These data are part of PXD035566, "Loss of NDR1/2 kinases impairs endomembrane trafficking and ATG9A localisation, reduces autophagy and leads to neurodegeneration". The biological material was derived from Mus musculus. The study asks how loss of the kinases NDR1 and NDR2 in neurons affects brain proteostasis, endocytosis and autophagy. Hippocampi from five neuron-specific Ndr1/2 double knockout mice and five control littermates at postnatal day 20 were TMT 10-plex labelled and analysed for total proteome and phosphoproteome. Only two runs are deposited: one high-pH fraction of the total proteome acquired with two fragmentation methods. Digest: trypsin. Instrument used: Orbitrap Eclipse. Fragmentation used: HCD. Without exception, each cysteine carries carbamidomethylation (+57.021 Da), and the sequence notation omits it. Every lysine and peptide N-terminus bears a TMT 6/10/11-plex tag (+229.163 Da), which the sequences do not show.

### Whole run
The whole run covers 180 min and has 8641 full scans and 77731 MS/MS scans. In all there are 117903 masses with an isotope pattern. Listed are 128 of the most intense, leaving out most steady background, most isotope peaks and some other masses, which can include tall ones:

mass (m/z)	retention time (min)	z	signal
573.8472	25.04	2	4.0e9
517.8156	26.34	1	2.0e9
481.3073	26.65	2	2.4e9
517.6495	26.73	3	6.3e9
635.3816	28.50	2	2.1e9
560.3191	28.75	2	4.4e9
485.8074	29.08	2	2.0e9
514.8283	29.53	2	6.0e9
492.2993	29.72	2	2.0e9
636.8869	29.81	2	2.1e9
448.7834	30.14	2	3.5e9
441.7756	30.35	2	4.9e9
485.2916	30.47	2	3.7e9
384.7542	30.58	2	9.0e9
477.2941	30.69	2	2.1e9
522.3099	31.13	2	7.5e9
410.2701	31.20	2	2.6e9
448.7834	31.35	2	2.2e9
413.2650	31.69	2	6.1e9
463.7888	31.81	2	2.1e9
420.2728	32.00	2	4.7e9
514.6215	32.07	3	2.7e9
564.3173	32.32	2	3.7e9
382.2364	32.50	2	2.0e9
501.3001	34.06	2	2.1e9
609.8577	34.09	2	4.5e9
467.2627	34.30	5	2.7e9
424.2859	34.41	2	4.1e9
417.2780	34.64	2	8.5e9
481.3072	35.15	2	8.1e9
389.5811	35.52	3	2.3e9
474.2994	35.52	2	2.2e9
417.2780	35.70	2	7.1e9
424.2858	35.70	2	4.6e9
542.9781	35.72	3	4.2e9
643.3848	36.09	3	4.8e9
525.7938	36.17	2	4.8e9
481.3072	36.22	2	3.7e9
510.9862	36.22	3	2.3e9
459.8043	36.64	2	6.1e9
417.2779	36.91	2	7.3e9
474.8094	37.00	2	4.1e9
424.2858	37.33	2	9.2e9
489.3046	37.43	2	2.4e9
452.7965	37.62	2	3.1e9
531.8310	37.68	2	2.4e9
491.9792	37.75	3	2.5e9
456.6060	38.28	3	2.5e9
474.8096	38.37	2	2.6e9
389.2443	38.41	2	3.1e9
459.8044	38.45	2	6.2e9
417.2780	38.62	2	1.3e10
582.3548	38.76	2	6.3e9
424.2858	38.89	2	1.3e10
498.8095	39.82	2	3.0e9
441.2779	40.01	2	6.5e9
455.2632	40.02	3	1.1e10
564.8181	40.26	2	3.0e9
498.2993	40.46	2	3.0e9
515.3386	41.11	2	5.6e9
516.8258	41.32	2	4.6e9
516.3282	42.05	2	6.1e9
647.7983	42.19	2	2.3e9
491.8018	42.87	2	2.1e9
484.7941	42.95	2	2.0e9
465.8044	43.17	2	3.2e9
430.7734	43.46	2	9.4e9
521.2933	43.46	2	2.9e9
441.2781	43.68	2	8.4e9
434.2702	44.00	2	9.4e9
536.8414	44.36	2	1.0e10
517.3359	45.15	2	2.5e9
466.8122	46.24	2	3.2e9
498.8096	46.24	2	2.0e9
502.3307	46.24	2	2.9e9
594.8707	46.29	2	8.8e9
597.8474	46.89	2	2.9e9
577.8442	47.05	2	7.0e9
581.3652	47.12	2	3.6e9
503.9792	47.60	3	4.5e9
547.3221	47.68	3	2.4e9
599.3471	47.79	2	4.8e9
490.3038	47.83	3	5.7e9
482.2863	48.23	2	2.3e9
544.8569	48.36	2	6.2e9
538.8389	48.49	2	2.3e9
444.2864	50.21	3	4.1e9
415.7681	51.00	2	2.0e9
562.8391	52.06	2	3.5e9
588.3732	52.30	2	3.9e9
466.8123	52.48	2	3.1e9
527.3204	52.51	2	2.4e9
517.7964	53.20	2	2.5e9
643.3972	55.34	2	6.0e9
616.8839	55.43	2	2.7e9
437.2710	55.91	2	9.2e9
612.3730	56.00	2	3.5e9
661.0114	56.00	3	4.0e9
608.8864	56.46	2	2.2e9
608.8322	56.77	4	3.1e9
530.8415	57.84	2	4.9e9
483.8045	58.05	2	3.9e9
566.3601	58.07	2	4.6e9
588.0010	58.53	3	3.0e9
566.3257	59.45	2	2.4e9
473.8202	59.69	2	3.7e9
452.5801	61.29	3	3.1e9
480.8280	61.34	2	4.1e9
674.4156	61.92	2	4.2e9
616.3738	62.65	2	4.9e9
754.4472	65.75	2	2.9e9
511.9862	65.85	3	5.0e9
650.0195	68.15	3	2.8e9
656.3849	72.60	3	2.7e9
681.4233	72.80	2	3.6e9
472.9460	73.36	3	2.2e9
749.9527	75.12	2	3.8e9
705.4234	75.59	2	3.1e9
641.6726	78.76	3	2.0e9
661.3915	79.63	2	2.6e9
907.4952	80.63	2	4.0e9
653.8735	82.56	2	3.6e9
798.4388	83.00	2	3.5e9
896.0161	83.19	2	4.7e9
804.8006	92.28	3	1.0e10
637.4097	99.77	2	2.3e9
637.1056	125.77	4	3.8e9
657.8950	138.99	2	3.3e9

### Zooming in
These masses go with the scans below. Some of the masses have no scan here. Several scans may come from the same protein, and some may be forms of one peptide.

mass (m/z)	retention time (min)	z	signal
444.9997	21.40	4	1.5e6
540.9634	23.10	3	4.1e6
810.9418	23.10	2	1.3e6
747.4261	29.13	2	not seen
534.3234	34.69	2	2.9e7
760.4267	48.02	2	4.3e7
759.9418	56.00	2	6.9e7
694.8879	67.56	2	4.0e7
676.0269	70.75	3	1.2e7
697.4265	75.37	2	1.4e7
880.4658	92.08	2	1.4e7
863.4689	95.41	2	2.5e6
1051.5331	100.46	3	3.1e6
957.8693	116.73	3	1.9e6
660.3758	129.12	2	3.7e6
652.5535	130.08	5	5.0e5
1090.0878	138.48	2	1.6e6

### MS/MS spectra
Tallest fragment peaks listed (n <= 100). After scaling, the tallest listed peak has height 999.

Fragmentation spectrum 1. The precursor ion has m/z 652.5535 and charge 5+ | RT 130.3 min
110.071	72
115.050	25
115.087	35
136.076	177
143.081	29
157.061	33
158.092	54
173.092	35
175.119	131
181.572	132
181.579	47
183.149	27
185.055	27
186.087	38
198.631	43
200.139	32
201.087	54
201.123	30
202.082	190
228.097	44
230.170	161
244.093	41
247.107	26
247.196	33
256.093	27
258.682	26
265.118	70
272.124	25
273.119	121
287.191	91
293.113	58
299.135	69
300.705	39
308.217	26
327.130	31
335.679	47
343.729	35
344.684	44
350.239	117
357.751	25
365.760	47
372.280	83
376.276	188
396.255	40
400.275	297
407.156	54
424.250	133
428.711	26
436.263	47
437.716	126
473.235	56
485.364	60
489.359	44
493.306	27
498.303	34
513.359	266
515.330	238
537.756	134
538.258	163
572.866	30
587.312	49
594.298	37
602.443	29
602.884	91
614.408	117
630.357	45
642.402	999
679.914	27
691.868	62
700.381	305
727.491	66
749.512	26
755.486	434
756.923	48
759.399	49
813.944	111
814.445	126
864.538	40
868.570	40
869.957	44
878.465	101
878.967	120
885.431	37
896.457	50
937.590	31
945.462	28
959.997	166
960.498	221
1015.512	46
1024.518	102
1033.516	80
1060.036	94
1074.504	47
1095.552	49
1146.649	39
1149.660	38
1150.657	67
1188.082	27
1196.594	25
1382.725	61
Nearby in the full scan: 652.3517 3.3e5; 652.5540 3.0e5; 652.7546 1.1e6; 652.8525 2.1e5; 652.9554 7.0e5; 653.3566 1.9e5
Potential peptides:
1. GLIEIISNAAEYENIPIRHHEDNLLR, very high
Protein: U5 small nuclear ribonucleoprotein 200 kDa helicase (Snrnp200, Q6P4T2)
Peak identities:
110.071  H immonium
115.087  internal-AA-28
136.076  Y immonium
143.081  internal-AA
158.092  y1-17
173.092  internal-AE-28
175.119  y1
186.087  internal-NA
201.087  internal-AE
201.123  internal-IS
202.082  internal-SN
230.170  cleaved tag
244.093  internal-EN
265.118  internal-EY-28
272.124  internal-AAE
273.119  internal-SNA
287.191  b1
293.113  internal-EY
372.280  a2
400.275  b2
407.156  internal-YEN
485.364  a3
498.303  y4-17
513.359  b3
515.330  y4
614.408  a4
630.357  y5
642.402  b4
691.868  y11-17^2
700.381  y11^2
727.491  a5
755.486  b5
756.923  y12^2
759.399  y6
813.944  y13^2
814.445  y13^2+i
868.570  b6
869.957  y14-17^2
878.465  y14^2
878.967  y14^2+i
896.457  y7
937.590  b7-18
959.997  y15^2
960.498  y15^2+i
1015.512  y8-18
1024.518  y16^2
1033.516  y8
1060.036  y17^2
1095.552  y18^2
1382.725  y11-17

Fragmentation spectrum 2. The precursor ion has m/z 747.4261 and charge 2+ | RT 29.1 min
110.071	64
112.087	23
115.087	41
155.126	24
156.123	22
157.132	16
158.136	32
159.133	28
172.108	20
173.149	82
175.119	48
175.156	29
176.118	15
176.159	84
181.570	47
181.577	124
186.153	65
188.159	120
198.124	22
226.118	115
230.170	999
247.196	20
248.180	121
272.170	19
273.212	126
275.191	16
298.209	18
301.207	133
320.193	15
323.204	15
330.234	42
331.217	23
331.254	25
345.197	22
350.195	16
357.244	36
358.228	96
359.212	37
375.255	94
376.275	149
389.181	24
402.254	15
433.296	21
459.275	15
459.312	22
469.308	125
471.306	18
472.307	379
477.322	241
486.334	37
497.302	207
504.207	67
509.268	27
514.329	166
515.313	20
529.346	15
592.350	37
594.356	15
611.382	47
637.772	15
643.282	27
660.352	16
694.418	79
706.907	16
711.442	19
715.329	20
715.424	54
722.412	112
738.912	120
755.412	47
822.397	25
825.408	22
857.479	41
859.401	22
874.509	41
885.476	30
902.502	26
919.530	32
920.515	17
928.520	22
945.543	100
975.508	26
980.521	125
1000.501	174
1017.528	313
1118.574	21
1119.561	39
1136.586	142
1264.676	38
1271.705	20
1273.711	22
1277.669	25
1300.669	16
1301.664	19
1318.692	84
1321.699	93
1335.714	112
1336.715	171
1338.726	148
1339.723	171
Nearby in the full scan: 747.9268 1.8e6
Potential peptides:
1. AGRPQYDTK, very high
Protein: U5 small nuclear ribonucleoprotein 200 kDa helicase (Snrnp200, Q6P4T2)
Peak identities:
112.087  R-17 immonium
230.170  cleaved tag
273.212  a1
301.207  b1
330.234  a2
358.228  b2
376.275  y1
389.181  internal-PQY
459.312  y2-18
477.322  y2
486.334  a3
497.302  b3-17
504.207  internal-PQYD
509.268  b7^2
514.329  b3
592.350  y3
594.356  b4-17
611.382  b4
722.412  b5-17
738.912  p-17^2
755.412  y4
874.509  a6
885.476  b6-17
902.502  b6
980.521  y6
1000.501  b7-17
1017.528  b7
1118.574  b8

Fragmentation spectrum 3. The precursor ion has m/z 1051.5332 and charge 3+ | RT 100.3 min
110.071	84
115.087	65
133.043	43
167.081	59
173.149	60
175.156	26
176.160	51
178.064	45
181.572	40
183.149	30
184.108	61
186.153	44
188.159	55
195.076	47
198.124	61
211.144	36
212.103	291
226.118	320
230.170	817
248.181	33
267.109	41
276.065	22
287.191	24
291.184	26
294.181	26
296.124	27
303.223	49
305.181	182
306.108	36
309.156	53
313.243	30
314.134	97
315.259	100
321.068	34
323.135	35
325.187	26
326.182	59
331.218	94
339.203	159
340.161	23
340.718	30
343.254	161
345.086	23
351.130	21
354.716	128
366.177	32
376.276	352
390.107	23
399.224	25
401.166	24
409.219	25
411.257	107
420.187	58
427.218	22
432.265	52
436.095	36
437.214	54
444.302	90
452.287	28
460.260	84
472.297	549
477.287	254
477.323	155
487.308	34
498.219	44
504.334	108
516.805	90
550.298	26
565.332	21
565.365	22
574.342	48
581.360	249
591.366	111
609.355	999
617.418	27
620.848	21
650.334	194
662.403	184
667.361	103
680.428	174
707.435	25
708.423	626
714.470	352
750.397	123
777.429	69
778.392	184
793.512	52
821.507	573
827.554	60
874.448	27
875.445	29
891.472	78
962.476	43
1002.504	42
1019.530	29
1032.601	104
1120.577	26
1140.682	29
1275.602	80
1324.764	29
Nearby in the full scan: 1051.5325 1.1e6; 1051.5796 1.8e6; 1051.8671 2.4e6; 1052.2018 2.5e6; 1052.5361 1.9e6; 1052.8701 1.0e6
Potential peptides:
1. LEHVLPNPQLLCCDNTQNDANTK, very high
Protein: SH3-containing GRB2-like protein 3-interacting protein 1 (Sgip1, Q8VD37)
Peak identities:
110.071  H immonium
133.043  C(cam) immonium
183.149  internal-LP-28
184.108  internal-PN-28
198.124  internal-PQ-28
211.144  internal-LP
212.103  internal-PN
226.118  internal-PQ
230.170  cleaved tag
267.109  internal-EH
276.065  internal-CD
305.181  b3^2
309.156  internal-PNP
315.259  a1
321.068  internal-CC
325.187  internal-LPN
339.203  internal-PQL
340.161  internal-NPQ
343.254  b1
354.716  b4^2
366.177  internal-EHV
376.276  y1
390.107  internal-CDN
411.257  b5^2
436.095  internal-CCD
437.214  internal-PNPQ
444.302  a2
452.287  internal-PQLL
472.297  b2
477.323  y2
516.805  b7^2
550.298  internal-PNPQL
565.332  b8^2
574.342  y3-17
581.360  a3
591.366  y3
609.355  b3
620.848  b9-17^2
662.403  y4
680.428  a4
708.423  b4
777.429  y5
793.512  a5
821.507  b5
874.448  y6-17
875.445  y6-17+i
891.472  y6
1002.504  y7-17
1019.530  y7
1032.601  b7
1120.577  y8

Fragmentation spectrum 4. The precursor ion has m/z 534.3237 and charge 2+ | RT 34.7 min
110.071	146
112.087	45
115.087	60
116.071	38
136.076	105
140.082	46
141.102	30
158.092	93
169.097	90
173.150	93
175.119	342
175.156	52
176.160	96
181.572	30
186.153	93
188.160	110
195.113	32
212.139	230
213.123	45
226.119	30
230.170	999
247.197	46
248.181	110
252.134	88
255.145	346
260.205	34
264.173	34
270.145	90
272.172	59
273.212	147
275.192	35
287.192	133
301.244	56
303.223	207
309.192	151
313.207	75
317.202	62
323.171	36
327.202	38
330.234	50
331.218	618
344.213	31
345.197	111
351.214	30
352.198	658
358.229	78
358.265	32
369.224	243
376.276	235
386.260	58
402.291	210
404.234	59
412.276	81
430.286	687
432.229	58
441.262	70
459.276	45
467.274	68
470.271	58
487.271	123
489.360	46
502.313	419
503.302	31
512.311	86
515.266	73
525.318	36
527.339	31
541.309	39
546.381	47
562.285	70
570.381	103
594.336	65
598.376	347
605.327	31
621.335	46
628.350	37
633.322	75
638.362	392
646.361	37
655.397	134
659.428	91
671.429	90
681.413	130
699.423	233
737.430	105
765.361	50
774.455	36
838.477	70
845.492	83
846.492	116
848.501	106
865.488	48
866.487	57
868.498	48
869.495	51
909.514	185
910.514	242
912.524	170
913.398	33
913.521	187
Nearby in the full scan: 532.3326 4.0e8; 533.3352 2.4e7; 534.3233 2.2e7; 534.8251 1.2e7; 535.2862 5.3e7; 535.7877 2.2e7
Potential peptides:
1. TVPATPPR, very high
Protein: SH3-containing GRB2-like protein 3-interacting protein 1 (Sgip1, Q8VD37)
Peak identities:
112.087  R-17 immonium
158.092  y1-17
175.119  y1
230.170  cleaved tag
252.134  internal-PAT-18
255.145  y2-17
270.145  internal-PAT
272.172  y2
303.223  a1
331.218  b1
351.214  y3-18
352.198  y3-17
369.224  y3
402.291  a2
412.276  b2-18
430.286  b2
470.271  y4
525.318  p-18^2
527.339  b3
541.309  y5
570.381  a4
598.376  b4
621.335  y6-17
638.362  y6
671.429  a5
681.413  b5-18
699.423  b5
737.430  y7

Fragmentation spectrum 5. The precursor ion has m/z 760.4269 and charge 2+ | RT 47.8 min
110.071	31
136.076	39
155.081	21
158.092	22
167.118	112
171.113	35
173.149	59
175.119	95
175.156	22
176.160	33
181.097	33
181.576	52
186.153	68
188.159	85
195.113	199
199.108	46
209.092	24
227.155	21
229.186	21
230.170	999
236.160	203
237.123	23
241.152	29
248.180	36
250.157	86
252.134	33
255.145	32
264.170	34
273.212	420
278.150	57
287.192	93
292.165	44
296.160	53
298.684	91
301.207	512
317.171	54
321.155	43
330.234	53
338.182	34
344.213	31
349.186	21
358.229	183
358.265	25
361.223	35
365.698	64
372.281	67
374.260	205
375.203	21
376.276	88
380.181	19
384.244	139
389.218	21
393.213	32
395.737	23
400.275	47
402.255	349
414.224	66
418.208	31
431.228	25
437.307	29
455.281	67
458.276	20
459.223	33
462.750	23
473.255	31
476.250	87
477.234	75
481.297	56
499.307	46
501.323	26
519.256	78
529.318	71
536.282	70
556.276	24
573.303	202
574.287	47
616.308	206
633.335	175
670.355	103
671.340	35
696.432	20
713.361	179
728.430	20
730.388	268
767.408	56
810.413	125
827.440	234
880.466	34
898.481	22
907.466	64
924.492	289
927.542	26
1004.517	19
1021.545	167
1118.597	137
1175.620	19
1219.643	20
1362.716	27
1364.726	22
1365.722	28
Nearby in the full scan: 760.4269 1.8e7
Potential peptides:
1. ATPPPPPPPTYR, very high
Protein: SH3-containing GRB2-like protein 3-interacting protein 1 (Sgip1, Q8VD37)
Peak identities:
136.076  Y immonium
158.092  y1-17
167.118  internal-PP-28
171.113  internal-TP-28
175.119  y1
181.097  internal-TP-18
195.113  internal-PP
199.108  internal-TP
230.170  cleaved tag
273.212  a1
278.150  internal-TPP-18
292.165  internal-PPP
296.160  internal-TPP
301.207  b1
321.155  y2-17
338.182  y2
365.698  y6^2
374.260  a2
384.244  b2-18
389.218  internal-PPPP
393.213  internal-TPPP
402.255  b2
414.224  y7^2
459.223  internal-PPTY
462.750  y8^2
481.297  b3-18
499.307  b3
519.256  y4-17
536.282  y4
556.276  internal-PPPTY
616.308  y5-17
633.335  y5
713.361  y6-17
730.388  y6
810.413  y7-17
827.440  y7
907.466  y8-17
924.492  y8
1004.517  y9-17
1021.545  y9
1118.597  y10
1219.643  y11

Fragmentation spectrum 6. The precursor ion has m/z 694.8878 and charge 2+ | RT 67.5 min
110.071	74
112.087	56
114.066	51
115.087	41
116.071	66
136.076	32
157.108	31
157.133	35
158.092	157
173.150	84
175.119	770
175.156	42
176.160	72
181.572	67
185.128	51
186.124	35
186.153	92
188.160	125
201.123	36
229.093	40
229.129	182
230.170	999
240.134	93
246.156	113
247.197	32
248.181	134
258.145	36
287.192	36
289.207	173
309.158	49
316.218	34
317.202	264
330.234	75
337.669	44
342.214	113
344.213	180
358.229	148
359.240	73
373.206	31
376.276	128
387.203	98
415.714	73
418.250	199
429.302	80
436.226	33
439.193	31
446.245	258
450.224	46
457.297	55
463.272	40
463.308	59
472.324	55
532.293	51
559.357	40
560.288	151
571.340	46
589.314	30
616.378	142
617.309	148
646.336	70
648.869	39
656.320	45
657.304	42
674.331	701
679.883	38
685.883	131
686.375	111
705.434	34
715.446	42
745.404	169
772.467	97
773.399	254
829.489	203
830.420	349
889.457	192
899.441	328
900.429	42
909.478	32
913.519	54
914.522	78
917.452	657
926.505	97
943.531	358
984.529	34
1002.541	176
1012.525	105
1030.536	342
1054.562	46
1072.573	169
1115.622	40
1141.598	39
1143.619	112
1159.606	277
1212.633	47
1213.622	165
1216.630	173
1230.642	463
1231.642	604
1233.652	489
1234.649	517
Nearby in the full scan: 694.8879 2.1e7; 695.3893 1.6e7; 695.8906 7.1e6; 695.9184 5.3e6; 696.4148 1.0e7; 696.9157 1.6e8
Potential peptides:
1. SENGGVGSLLAR, very high
Protein: SH3-containing GRB2-like protein 3-interacting protein 1 (Sgip1, Q8VD37)
Peak identities:
112.087  R-17 immonium
157.108  y1-18
157.133  internal-LA-28
158.092  y1-17
175.119  y1
185.128  internal-LA
201.123  internal-SL
229.093  internal-NGG
229.129  y2-17
230.170  cleaved tag
240.134  internal-GSL-18
246.156  y2
258.145  internal-GSL
289.207  a1
317.202  b1
342.214  y3-17
358.229  y7^2
359.240  y3
418.250  a2
446.245  b2
472.324  y4
532.293  a3
559.357  y5
560.288  b3
589.314  a4
616.378  y6
617.309  b4
646.336  a5
656.320  b5-18
657.304  b5-17
674.331  b5
685.883  p-18^2
686.375  p-17^2
715.446  y7
745.404  a6
772.467  y8
773.399  b6
829.489  y9
830.420  b7
889.457  a8
899.441  b8-18
900.429  b8-17
917.452  b8
926.505  y10-17
943.531  y10
1002.541  a9
1012.525  b9-18
1030.536  b9
1054.562  y11-18
1072.573  y11
1115.622  a10
1143.619  b10

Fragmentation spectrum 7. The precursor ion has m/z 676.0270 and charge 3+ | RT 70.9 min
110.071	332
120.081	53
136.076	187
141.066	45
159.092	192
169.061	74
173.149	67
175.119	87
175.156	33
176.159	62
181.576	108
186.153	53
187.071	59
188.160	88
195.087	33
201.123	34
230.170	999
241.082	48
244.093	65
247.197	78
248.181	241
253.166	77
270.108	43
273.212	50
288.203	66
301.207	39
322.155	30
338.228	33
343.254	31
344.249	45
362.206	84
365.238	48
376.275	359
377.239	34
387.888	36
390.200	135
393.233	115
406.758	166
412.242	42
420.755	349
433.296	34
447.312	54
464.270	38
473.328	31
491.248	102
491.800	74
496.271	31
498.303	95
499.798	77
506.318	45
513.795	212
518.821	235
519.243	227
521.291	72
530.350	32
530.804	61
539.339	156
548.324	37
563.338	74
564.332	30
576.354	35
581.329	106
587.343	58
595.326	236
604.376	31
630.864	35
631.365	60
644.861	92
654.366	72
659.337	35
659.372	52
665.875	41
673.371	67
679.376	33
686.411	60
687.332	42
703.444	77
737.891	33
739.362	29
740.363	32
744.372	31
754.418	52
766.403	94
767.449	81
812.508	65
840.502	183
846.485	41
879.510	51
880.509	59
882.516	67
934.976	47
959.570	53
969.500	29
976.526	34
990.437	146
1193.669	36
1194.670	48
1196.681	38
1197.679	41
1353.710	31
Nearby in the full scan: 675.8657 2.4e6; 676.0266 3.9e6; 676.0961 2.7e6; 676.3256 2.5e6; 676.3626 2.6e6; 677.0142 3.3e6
Potential peptides:
1. CEPASTDLRIDYK, very high
Protein: SH3-containing GRB2-like protein 3-interacting protein 1 (Sgip1, Q8VD37)
Peak identities:
136.076  Y immonium
230.170  cleaved tag
362.206  a1
376.275  y1
390.200  b1
491.248  a2
498.303  internal-DLRI
518.821  y6^2
519.243  b2
539.339  y2
654.366  y3
659.337  a4
687.332  b4
744.372  b11^2
754.418  y11^2
767.449  y4
990.437  b7

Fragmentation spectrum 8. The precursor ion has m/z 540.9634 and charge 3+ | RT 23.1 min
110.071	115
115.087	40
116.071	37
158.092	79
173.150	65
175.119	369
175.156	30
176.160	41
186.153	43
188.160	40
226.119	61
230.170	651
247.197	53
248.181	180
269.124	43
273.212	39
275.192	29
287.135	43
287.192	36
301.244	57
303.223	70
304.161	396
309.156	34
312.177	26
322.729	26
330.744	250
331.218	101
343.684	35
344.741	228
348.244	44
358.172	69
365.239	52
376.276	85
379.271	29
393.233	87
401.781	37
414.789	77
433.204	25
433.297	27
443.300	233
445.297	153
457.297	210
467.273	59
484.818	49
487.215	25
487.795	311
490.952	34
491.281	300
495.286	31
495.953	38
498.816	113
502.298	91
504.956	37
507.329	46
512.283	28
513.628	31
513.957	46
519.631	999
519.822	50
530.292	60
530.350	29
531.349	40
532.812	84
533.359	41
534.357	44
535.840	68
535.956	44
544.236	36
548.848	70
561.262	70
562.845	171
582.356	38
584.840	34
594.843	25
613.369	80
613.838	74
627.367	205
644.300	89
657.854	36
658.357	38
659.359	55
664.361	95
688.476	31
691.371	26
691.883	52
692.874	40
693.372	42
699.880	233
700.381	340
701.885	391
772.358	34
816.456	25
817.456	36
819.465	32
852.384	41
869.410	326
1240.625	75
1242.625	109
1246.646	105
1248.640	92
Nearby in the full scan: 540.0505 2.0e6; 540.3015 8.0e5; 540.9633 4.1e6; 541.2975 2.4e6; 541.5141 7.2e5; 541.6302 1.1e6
Potential peptides:
1. TKPQM(+15.99)QEER, very high
Protein: U5 small nuclear ribonucleoprotein 200 kDa helicase (Snrnp200, Q6P4T2)
Peak identities:
158.092  y1-17
175.119  y1
230.170  cleaved tag
287.135  y2-17
303.223  a1
304.161  y2
331.218  b1
344.741  b2^2
433.204  y3
457.297  b4^2
519.631  p-64^3
544.236  y4-17
561.262  y4
594.843  b6^2
644.300  y5-64
659.359  b7^2
688.476  b2
772.358  y6-64
869.410  y7-64

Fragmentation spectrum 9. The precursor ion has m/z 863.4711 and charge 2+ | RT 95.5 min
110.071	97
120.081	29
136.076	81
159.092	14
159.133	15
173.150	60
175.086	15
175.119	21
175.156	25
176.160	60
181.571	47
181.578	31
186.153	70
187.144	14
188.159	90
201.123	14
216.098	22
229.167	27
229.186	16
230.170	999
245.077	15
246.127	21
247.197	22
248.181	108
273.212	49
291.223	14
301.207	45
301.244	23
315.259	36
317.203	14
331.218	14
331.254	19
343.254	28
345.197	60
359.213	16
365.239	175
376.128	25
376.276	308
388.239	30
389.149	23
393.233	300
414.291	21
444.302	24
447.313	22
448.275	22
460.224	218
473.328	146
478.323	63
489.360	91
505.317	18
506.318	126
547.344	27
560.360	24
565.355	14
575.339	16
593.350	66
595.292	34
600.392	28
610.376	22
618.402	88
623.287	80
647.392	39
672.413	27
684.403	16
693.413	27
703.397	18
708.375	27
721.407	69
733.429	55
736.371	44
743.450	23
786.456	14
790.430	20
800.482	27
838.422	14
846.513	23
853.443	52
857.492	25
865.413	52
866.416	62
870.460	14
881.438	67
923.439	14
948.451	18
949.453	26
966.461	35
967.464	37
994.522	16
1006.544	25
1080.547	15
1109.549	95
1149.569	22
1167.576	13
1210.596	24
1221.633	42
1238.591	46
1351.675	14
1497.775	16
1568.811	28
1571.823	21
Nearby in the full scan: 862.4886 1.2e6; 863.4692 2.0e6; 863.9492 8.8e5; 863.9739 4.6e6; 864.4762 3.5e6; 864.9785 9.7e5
Potential peptides:
1. DDYLETLSSPK, very high
Protein: SH3-containing GRB2-like protein 3-interacting protein 1 (Sgip1, Q8VD37)
Peak identities:
136.076  Y immonium
230.170  cleaved tag
317.203  a1
345.197  b1
376.276  y1
460.224  b2
473.328  y2
560.360  y3
595.292  a3
623.287  b3
647.392  y4
708.375  a4
736.371  b4
743.450  y5-17
865.413  b5
948.451  b6-18
966.461  b6
967.464  b6+i
Likely interfering peptide: YISQCIDEIK, 2+, precursor 863.97. Ions: y2 489.360, b2 506.318, b3 593.350, y3 618.402, b4 721.407, y4 733.429, y5 846.513, b5 881.438, b6 994.522, y6 1006.544, b7 1109.549, y8 1221.633, b8 1238.591, b9 1351.675

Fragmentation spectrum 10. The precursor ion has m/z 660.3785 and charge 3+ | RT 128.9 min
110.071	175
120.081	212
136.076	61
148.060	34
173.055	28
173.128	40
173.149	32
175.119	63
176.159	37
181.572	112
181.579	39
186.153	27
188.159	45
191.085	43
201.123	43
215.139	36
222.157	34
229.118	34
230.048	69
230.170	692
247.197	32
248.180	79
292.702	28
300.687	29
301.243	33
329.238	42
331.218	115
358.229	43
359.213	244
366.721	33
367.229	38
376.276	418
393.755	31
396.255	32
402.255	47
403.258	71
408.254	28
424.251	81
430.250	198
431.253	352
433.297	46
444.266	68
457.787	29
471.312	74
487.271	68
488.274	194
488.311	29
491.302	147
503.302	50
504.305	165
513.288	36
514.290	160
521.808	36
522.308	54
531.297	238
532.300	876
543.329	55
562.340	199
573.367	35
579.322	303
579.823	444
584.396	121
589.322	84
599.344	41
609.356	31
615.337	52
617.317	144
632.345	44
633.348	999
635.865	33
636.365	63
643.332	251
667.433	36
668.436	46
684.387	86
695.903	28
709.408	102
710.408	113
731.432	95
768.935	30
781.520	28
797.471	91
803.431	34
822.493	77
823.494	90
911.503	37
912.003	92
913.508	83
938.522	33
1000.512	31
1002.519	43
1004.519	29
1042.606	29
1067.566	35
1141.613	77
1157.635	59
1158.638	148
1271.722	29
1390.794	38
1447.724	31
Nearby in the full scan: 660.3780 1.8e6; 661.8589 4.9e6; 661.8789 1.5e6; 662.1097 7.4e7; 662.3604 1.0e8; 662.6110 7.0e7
Potential peptides:
1. VDRTLVEDLFADK, very high
Protein: U5 small nuclear ribonucleoprotein 200 kDa helicase (Snrnp200, Q6P4T2)
Peak identities:
120.081  F immonium
230.170  cleaved tag
300.687  b3^2
301.243  a1
329.238  b1
376.276  y1
444.266  b2
491.302  y2
521.808  b7^2
562.340  y3
579.322  b8^2
635.865  b9^2
684.387  b4-17
709.408  y4
797.471  b5-17
822.493  y5
1042.606  b7
1157.635  b8

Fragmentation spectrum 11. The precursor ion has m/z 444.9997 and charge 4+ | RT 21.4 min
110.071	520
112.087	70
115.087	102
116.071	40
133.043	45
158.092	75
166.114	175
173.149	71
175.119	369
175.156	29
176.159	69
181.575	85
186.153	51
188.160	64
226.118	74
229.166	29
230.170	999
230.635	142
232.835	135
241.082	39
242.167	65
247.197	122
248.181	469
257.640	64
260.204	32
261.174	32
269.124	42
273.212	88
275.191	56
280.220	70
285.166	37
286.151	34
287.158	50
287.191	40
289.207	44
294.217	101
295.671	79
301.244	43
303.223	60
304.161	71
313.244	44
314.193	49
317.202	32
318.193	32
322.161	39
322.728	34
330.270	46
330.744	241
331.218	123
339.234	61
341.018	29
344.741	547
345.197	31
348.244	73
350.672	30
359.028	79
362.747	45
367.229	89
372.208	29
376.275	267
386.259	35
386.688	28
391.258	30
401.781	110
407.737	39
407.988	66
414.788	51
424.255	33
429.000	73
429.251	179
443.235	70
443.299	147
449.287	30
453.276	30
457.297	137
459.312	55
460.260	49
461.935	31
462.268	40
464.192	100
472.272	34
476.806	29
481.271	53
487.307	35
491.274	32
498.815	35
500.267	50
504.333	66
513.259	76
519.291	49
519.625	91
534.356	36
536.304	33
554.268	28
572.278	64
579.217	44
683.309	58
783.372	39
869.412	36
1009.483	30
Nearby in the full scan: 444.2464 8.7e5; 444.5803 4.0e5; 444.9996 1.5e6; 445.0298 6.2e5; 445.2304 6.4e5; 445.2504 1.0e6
Compared with scan 8, the neutral mass is about 156.10 Da heavier. The peaks in common include scan 8's b1, b2^2, b4^2 and y1. Moved by the same mass: scan 8's y2 to 460.260 (y3 here).
Potential peptides:
1. TKPQM(+15.99)QEERR, very high
Protein: U5 small nuclear ribonucleoprotein 200 kDa helicase (Snrnp200, Q6P4T2)
Peak identities:
112.087  R-17 immonium
158.092  y1-17
166.114  y2^2
175.119  y1
230.170  cleaved tag
230.635  y3^2
286.151  y4-18^2
303.223  a1
314.193  y2-17
331.218  b1
344.741  b2^2
350.672  y5-17^2
429.000  p-64^4
443.235  y3-17
457.297  b4^2
460.260  y3
572.278  y4-17

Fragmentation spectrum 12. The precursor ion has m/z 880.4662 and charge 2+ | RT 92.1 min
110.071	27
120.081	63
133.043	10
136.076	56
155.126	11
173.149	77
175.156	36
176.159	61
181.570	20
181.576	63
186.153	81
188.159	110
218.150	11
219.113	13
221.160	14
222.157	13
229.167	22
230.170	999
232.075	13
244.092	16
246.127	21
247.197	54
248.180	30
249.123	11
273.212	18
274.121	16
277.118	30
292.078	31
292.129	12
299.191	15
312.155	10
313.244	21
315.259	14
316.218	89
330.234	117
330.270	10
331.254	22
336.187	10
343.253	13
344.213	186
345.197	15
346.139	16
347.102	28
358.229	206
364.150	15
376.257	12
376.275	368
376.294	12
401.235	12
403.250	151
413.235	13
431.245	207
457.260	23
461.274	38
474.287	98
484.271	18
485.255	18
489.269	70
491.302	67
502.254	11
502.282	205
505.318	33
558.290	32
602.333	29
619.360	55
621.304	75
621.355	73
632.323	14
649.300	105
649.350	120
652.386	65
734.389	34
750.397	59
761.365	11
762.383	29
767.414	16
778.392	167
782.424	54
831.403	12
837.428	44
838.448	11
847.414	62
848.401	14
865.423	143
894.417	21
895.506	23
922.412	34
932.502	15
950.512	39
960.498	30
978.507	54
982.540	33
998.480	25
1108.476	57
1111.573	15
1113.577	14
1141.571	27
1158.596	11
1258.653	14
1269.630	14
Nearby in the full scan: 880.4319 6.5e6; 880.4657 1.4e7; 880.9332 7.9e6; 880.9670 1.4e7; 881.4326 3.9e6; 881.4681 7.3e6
Potential peptides:
1. NSAFESLYQDK, very high
Protein: U5 small nuclear ribonucleoprotein 200 kDa helicase (Snrnp200, Q6P4T2)
Peak identities:
120.081  F immonium
136.076  Y immonium
219.113  internal-AF
230.170  cleaved tag
244.092  internal-QD
249.123  internal-FE-28
277.118  internal-FE
292.129  internal-YQ
316.218  a1
344.213  b1
346.139  internal-FES-18
364.150  internal-FES
376.275  y1
403.250  a2
413.235  b2-18
431.245  b2
474.287  a3
484.271  b3-18
485.255  b3-17
491.302  y2
502.282  b3
602.333  y3-17
619.360  y3
621.355  a4
632.323  b4-17
649.350  b4
750.397  a5
761.365  b5-17
778.392  b5
782.424  y4
837.428  a6
847.414  b6-18
848.401  b6-17
865.423  b6
895.506  y5
950.512  a7
960.498  b7-18
978.507  b7
982.540  y6
1111.573  y7
1113.577  a8
1141.571  b8
1258.653  y8
1269.630  b9
Likely interfering peptide: QMCICADFEK, 2+, precursor 880.43. Ions: b2 489.269, y2 505.318, b3 649.300, y3 652.386, b4 762.383, y4 767.414, y5 838.448, b5 922.412, y6 998.480, b7 1108.476

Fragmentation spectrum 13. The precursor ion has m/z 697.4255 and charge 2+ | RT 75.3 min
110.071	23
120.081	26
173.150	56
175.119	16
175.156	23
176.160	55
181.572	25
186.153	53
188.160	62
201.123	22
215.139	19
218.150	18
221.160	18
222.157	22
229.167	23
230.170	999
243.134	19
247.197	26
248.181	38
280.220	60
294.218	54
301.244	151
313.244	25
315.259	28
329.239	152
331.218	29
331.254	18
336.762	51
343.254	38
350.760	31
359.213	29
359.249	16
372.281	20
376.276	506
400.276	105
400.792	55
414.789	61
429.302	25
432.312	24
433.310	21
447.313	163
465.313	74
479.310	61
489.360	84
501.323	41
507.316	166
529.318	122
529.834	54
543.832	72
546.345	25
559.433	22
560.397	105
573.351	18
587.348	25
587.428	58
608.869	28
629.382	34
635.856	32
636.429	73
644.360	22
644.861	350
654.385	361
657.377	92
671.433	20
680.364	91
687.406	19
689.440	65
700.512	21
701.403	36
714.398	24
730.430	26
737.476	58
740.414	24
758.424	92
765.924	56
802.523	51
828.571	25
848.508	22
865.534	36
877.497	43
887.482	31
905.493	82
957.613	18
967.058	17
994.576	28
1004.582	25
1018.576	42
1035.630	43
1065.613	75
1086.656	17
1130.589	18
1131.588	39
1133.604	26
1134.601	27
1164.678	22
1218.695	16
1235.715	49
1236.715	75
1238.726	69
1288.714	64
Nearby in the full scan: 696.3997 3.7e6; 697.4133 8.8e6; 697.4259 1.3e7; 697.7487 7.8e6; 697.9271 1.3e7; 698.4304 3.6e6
Potential peptides:
1. VAEQTFIK, very high
Protein: SH3-containing GRB2-like protein 3-interacting protein 1 (Sgip1, Q8VD37)
Peak identities:
120.081  F immonium
230.170  cleaved tag
301.244  a1
329.239  b1
359.249  y1-17
372.281  a2
376.276  y1
400.276  b2
489.360  y2
501.323  a3
529.318  b3
629.382  a4
636.429  y3
657.377  b4
730.430  a5
737.476  y4
740.414  b5-18
758.424  b5
848.508  y5-17
865.534  y5
877.497  a6
887.482  b6-18
905.493  b6
994.576  y6
1018.576  b7
1065.613  y7
Likely interfering peptide: KLQEESDLELAK, 3+, precursor 697.41. Ions: y2 447.313, y3 560.397, y4 689.440, b2 700.512, y5 802.523, b3 828.571, b4 957.613, y7 1004.582, b5 1086.656, b7 1288.714

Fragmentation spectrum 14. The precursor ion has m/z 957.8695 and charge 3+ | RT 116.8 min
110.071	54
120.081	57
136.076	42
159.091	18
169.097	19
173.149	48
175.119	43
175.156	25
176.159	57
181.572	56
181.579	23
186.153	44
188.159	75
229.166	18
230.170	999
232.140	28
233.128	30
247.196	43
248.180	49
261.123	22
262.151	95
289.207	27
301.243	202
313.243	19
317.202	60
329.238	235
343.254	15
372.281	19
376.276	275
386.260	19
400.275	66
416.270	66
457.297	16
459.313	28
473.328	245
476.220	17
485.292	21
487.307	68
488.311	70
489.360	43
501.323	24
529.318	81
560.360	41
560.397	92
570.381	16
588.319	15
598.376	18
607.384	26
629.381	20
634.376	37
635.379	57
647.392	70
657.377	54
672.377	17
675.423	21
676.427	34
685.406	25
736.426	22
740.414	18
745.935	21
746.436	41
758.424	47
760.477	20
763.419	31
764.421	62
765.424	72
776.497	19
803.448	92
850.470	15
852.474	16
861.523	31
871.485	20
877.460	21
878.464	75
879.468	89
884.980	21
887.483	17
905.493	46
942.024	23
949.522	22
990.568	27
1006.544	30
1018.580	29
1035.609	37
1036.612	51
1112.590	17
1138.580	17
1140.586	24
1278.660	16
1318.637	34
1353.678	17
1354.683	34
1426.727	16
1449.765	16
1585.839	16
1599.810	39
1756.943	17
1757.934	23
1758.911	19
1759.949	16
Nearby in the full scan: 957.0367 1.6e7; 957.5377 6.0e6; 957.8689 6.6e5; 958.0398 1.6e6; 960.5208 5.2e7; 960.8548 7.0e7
Against scan 9, this peptide measures about 1145.66 Da heavier. Shared peaks include that scan's y1, y2, y3 and y4.
Potential peptides:
1. VAEQTFIKDDYLETLSSPK, very high
Protein: SH3-containing GRB2-like protein 3-interacting protein 1 (Sgip1, Q8VD37)
Peak identities:
120.081  F immonium
136.076  Y immonium
230.170  cleaved tag
301.243  a1
329.238  b1
372.281  a2
376.276  y1
400.275  b2
473.328  y2
501.323  a3
529.318  b3
560.360  y3
588.319  internal-KDD
629.381  y4-18
647.392  y4
657.377  b4
740.414  b5-18
745.935  b9^2
758.424  b5
760.477  y5
803.448  b10^2
861.523  y6
884.980  b11^2
887.483  b6-18
905.493  b6
990.568  y7
1018.580  b7

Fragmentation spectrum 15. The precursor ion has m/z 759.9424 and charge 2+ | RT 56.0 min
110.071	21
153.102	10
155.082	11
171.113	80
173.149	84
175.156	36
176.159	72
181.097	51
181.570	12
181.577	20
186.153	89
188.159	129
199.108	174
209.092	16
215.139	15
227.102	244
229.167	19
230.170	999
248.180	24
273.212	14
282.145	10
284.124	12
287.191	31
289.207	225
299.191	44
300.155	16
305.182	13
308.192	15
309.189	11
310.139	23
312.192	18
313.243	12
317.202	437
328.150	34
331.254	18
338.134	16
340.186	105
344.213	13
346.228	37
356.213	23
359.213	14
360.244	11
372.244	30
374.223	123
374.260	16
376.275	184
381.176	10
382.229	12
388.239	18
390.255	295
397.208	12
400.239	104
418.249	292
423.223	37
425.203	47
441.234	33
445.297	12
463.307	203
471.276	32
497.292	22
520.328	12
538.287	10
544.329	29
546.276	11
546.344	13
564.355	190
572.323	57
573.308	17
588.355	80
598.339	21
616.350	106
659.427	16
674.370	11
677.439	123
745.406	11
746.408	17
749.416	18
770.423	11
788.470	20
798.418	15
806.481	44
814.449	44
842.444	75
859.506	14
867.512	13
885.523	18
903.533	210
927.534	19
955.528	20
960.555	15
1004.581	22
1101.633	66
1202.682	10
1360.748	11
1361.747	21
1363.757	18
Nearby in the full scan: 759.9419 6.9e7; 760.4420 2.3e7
Potential peptides:
1. STPTPELTSK, very high
Protein: SH3-containing GRB2-like protein 3-interacting protein 1 (Sgip1, Q8VD37)
Peak identities:
171.113  internal-TP-28
181.097  internal-TP-18
199.108  internal-TP
209.092  internal-PE-18
215.139  internal-LT
227.102  internal-PE
230.170  cleaved tag
282.145  internal-TPT-18
289.207  a1
300.155  internal-TPT
310.139  internal-TPE-18
317.202  b1
328.150  internal-TPE
340.186  internal-PEL
376.275  y1
390.255  a2
397.208  internal-TPTP
400.239  b2-18
418.249  b2
425.203  internal-PTPE
441.234  internal-TPEL
445.297  y2-18
463.307  y2
497.292  b3-18
538.287  internal-PTPEL
546.344  y3-18
564.355  y3
588.355  a4
598.339  b4-18
616.350  b4
659.427  y4-18
677.439  y4
788.470  y5-18
806.481  y5
814.449  a6
842.444  b6
885.523  y6-18
903.533  y6
927.534  a7
955.528  b7
1004.581  y7
1101.633  y8
1202.682  y9

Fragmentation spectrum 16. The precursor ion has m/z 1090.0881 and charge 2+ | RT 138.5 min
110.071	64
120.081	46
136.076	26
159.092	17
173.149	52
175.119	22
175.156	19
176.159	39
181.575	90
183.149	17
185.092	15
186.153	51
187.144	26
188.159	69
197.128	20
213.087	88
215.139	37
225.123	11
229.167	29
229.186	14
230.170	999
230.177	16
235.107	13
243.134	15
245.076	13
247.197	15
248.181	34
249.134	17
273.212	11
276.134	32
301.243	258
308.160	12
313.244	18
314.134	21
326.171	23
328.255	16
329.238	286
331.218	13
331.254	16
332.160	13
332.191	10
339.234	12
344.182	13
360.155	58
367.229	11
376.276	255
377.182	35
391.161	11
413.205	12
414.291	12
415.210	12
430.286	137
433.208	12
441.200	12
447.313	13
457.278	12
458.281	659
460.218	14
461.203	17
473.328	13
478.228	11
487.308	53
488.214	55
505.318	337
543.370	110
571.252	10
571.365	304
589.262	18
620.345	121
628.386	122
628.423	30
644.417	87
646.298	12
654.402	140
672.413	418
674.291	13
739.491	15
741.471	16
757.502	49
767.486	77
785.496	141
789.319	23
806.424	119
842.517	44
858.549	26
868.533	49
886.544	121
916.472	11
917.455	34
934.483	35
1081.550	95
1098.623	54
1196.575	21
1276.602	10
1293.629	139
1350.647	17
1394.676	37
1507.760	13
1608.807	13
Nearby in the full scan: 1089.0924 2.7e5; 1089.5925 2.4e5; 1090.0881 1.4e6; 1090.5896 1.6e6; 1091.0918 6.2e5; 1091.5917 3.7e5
Potential peptides:
1. VELTITPDFQWDEK, very high
Protein: U5 small nuclear ribonucleoprotein 200 kDa helicase (Snrnp200, Q6P4T2)
Peak identities:
120.081  F immonium
159.092  W immonium
185.092  internal-PD-28
187.144  internal-LT-28
197.128  internal-LT-18
213.087  internal-PD
215.139  internal-LT
225.123  internal-EL-18
230.170  cleaved tag
243.134  internal-EL
245.076  internal-DE
276.134  internal-FQ
301.243  a1
314.134  internal-TPD
326.171  internal-ELT-18
329.238  b1
344.182  internal-ELT
360.155  internal-PDF
376.276  y1
391.161  internal-DFQ
430.286  a2
458.281  b2
461.203  internal-TPDF
487.308  y2-18
488.214  internal-PDFQ
505.318  y2
543.370  a3
571.365  b3
620.345  y3
644.417  a4
654.402  b4-18
672.413  b4
674.291  internal-PDFQW
757.502  a5
767.486  b5-18
785.496  b5
789.319  internal-PDFQWD
806.424  y4
858.549  a6
868.533  b6-18
886.544  b6
916.472  y5-18
917.455  y5-17
934.483  y5
1081.550  y6
1098.623  b8
1196.575  y7
1276.602  y8-17
1293.629  y8
1394.676  y9
1507.760  y10
1608.807  y11

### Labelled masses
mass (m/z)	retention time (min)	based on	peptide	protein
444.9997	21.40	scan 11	TKPQM(+15.99)QEERR	Snrnp200
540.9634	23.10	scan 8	TKPQM(+15.99)QEER	Snrnp200
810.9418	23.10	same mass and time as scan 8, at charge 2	TKPQM(+15.99)QEER	Snrnp200
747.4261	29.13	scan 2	AGRPQYDTK	Snrnp200
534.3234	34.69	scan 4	TVPATPPR	Sgip1
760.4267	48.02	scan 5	ATPPPPPPPTYR	Sgip1
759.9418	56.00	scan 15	STPTPELTSK	Sgip1
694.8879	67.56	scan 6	SENGGVGSLLAR	Sgip1
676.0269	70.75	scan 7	CEPASTDLRIDYK	Sgip1
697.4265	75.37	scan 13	VAEQTFIK	Sgip1
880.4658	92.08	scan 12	NSAFESLYQDK	Snrnp200
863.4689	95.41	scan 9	DDYLETLSSPK	Sgip1
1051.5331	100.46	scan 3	LEHVLPNPQLLCCDNTQNDANTK	Sgip1
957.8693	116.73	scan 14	VAEQTFIKDDYLETLSSPK	Sgip1
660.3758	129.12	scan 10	VDRTLVEDLFADK	Snrnp200
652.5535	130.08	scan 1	GLIEIISNAAEYENIPIRHHEDNLLR	Snrnp200
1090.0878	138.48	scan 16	VELTITPDFQWDEK	Snrnp200

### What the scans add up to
- Scans 1, 2, 8, 10, 11, 12 and 16: 7 peptides of U5 small nuclear ribonucleoprotein 200 kDa helicase (Snrnp200, Q6P4T2). These scans cover residues 59-68, 792-804, 856-864, 1200-1213, 1314-1324 and 1844-1869 of its 2136 residues.
- Scans 3, 4, 5, 6, 7, 9, 13, 14 and 15: 9 peptides of SH3-containing GRB2-like protein 3-interacting protein 1 (Sgip1, Q8VD37). These scans cover residues 179-188, 255-262, 382-400, 408-419, 599-621, 674-686 and 741-752 of its 806 residues.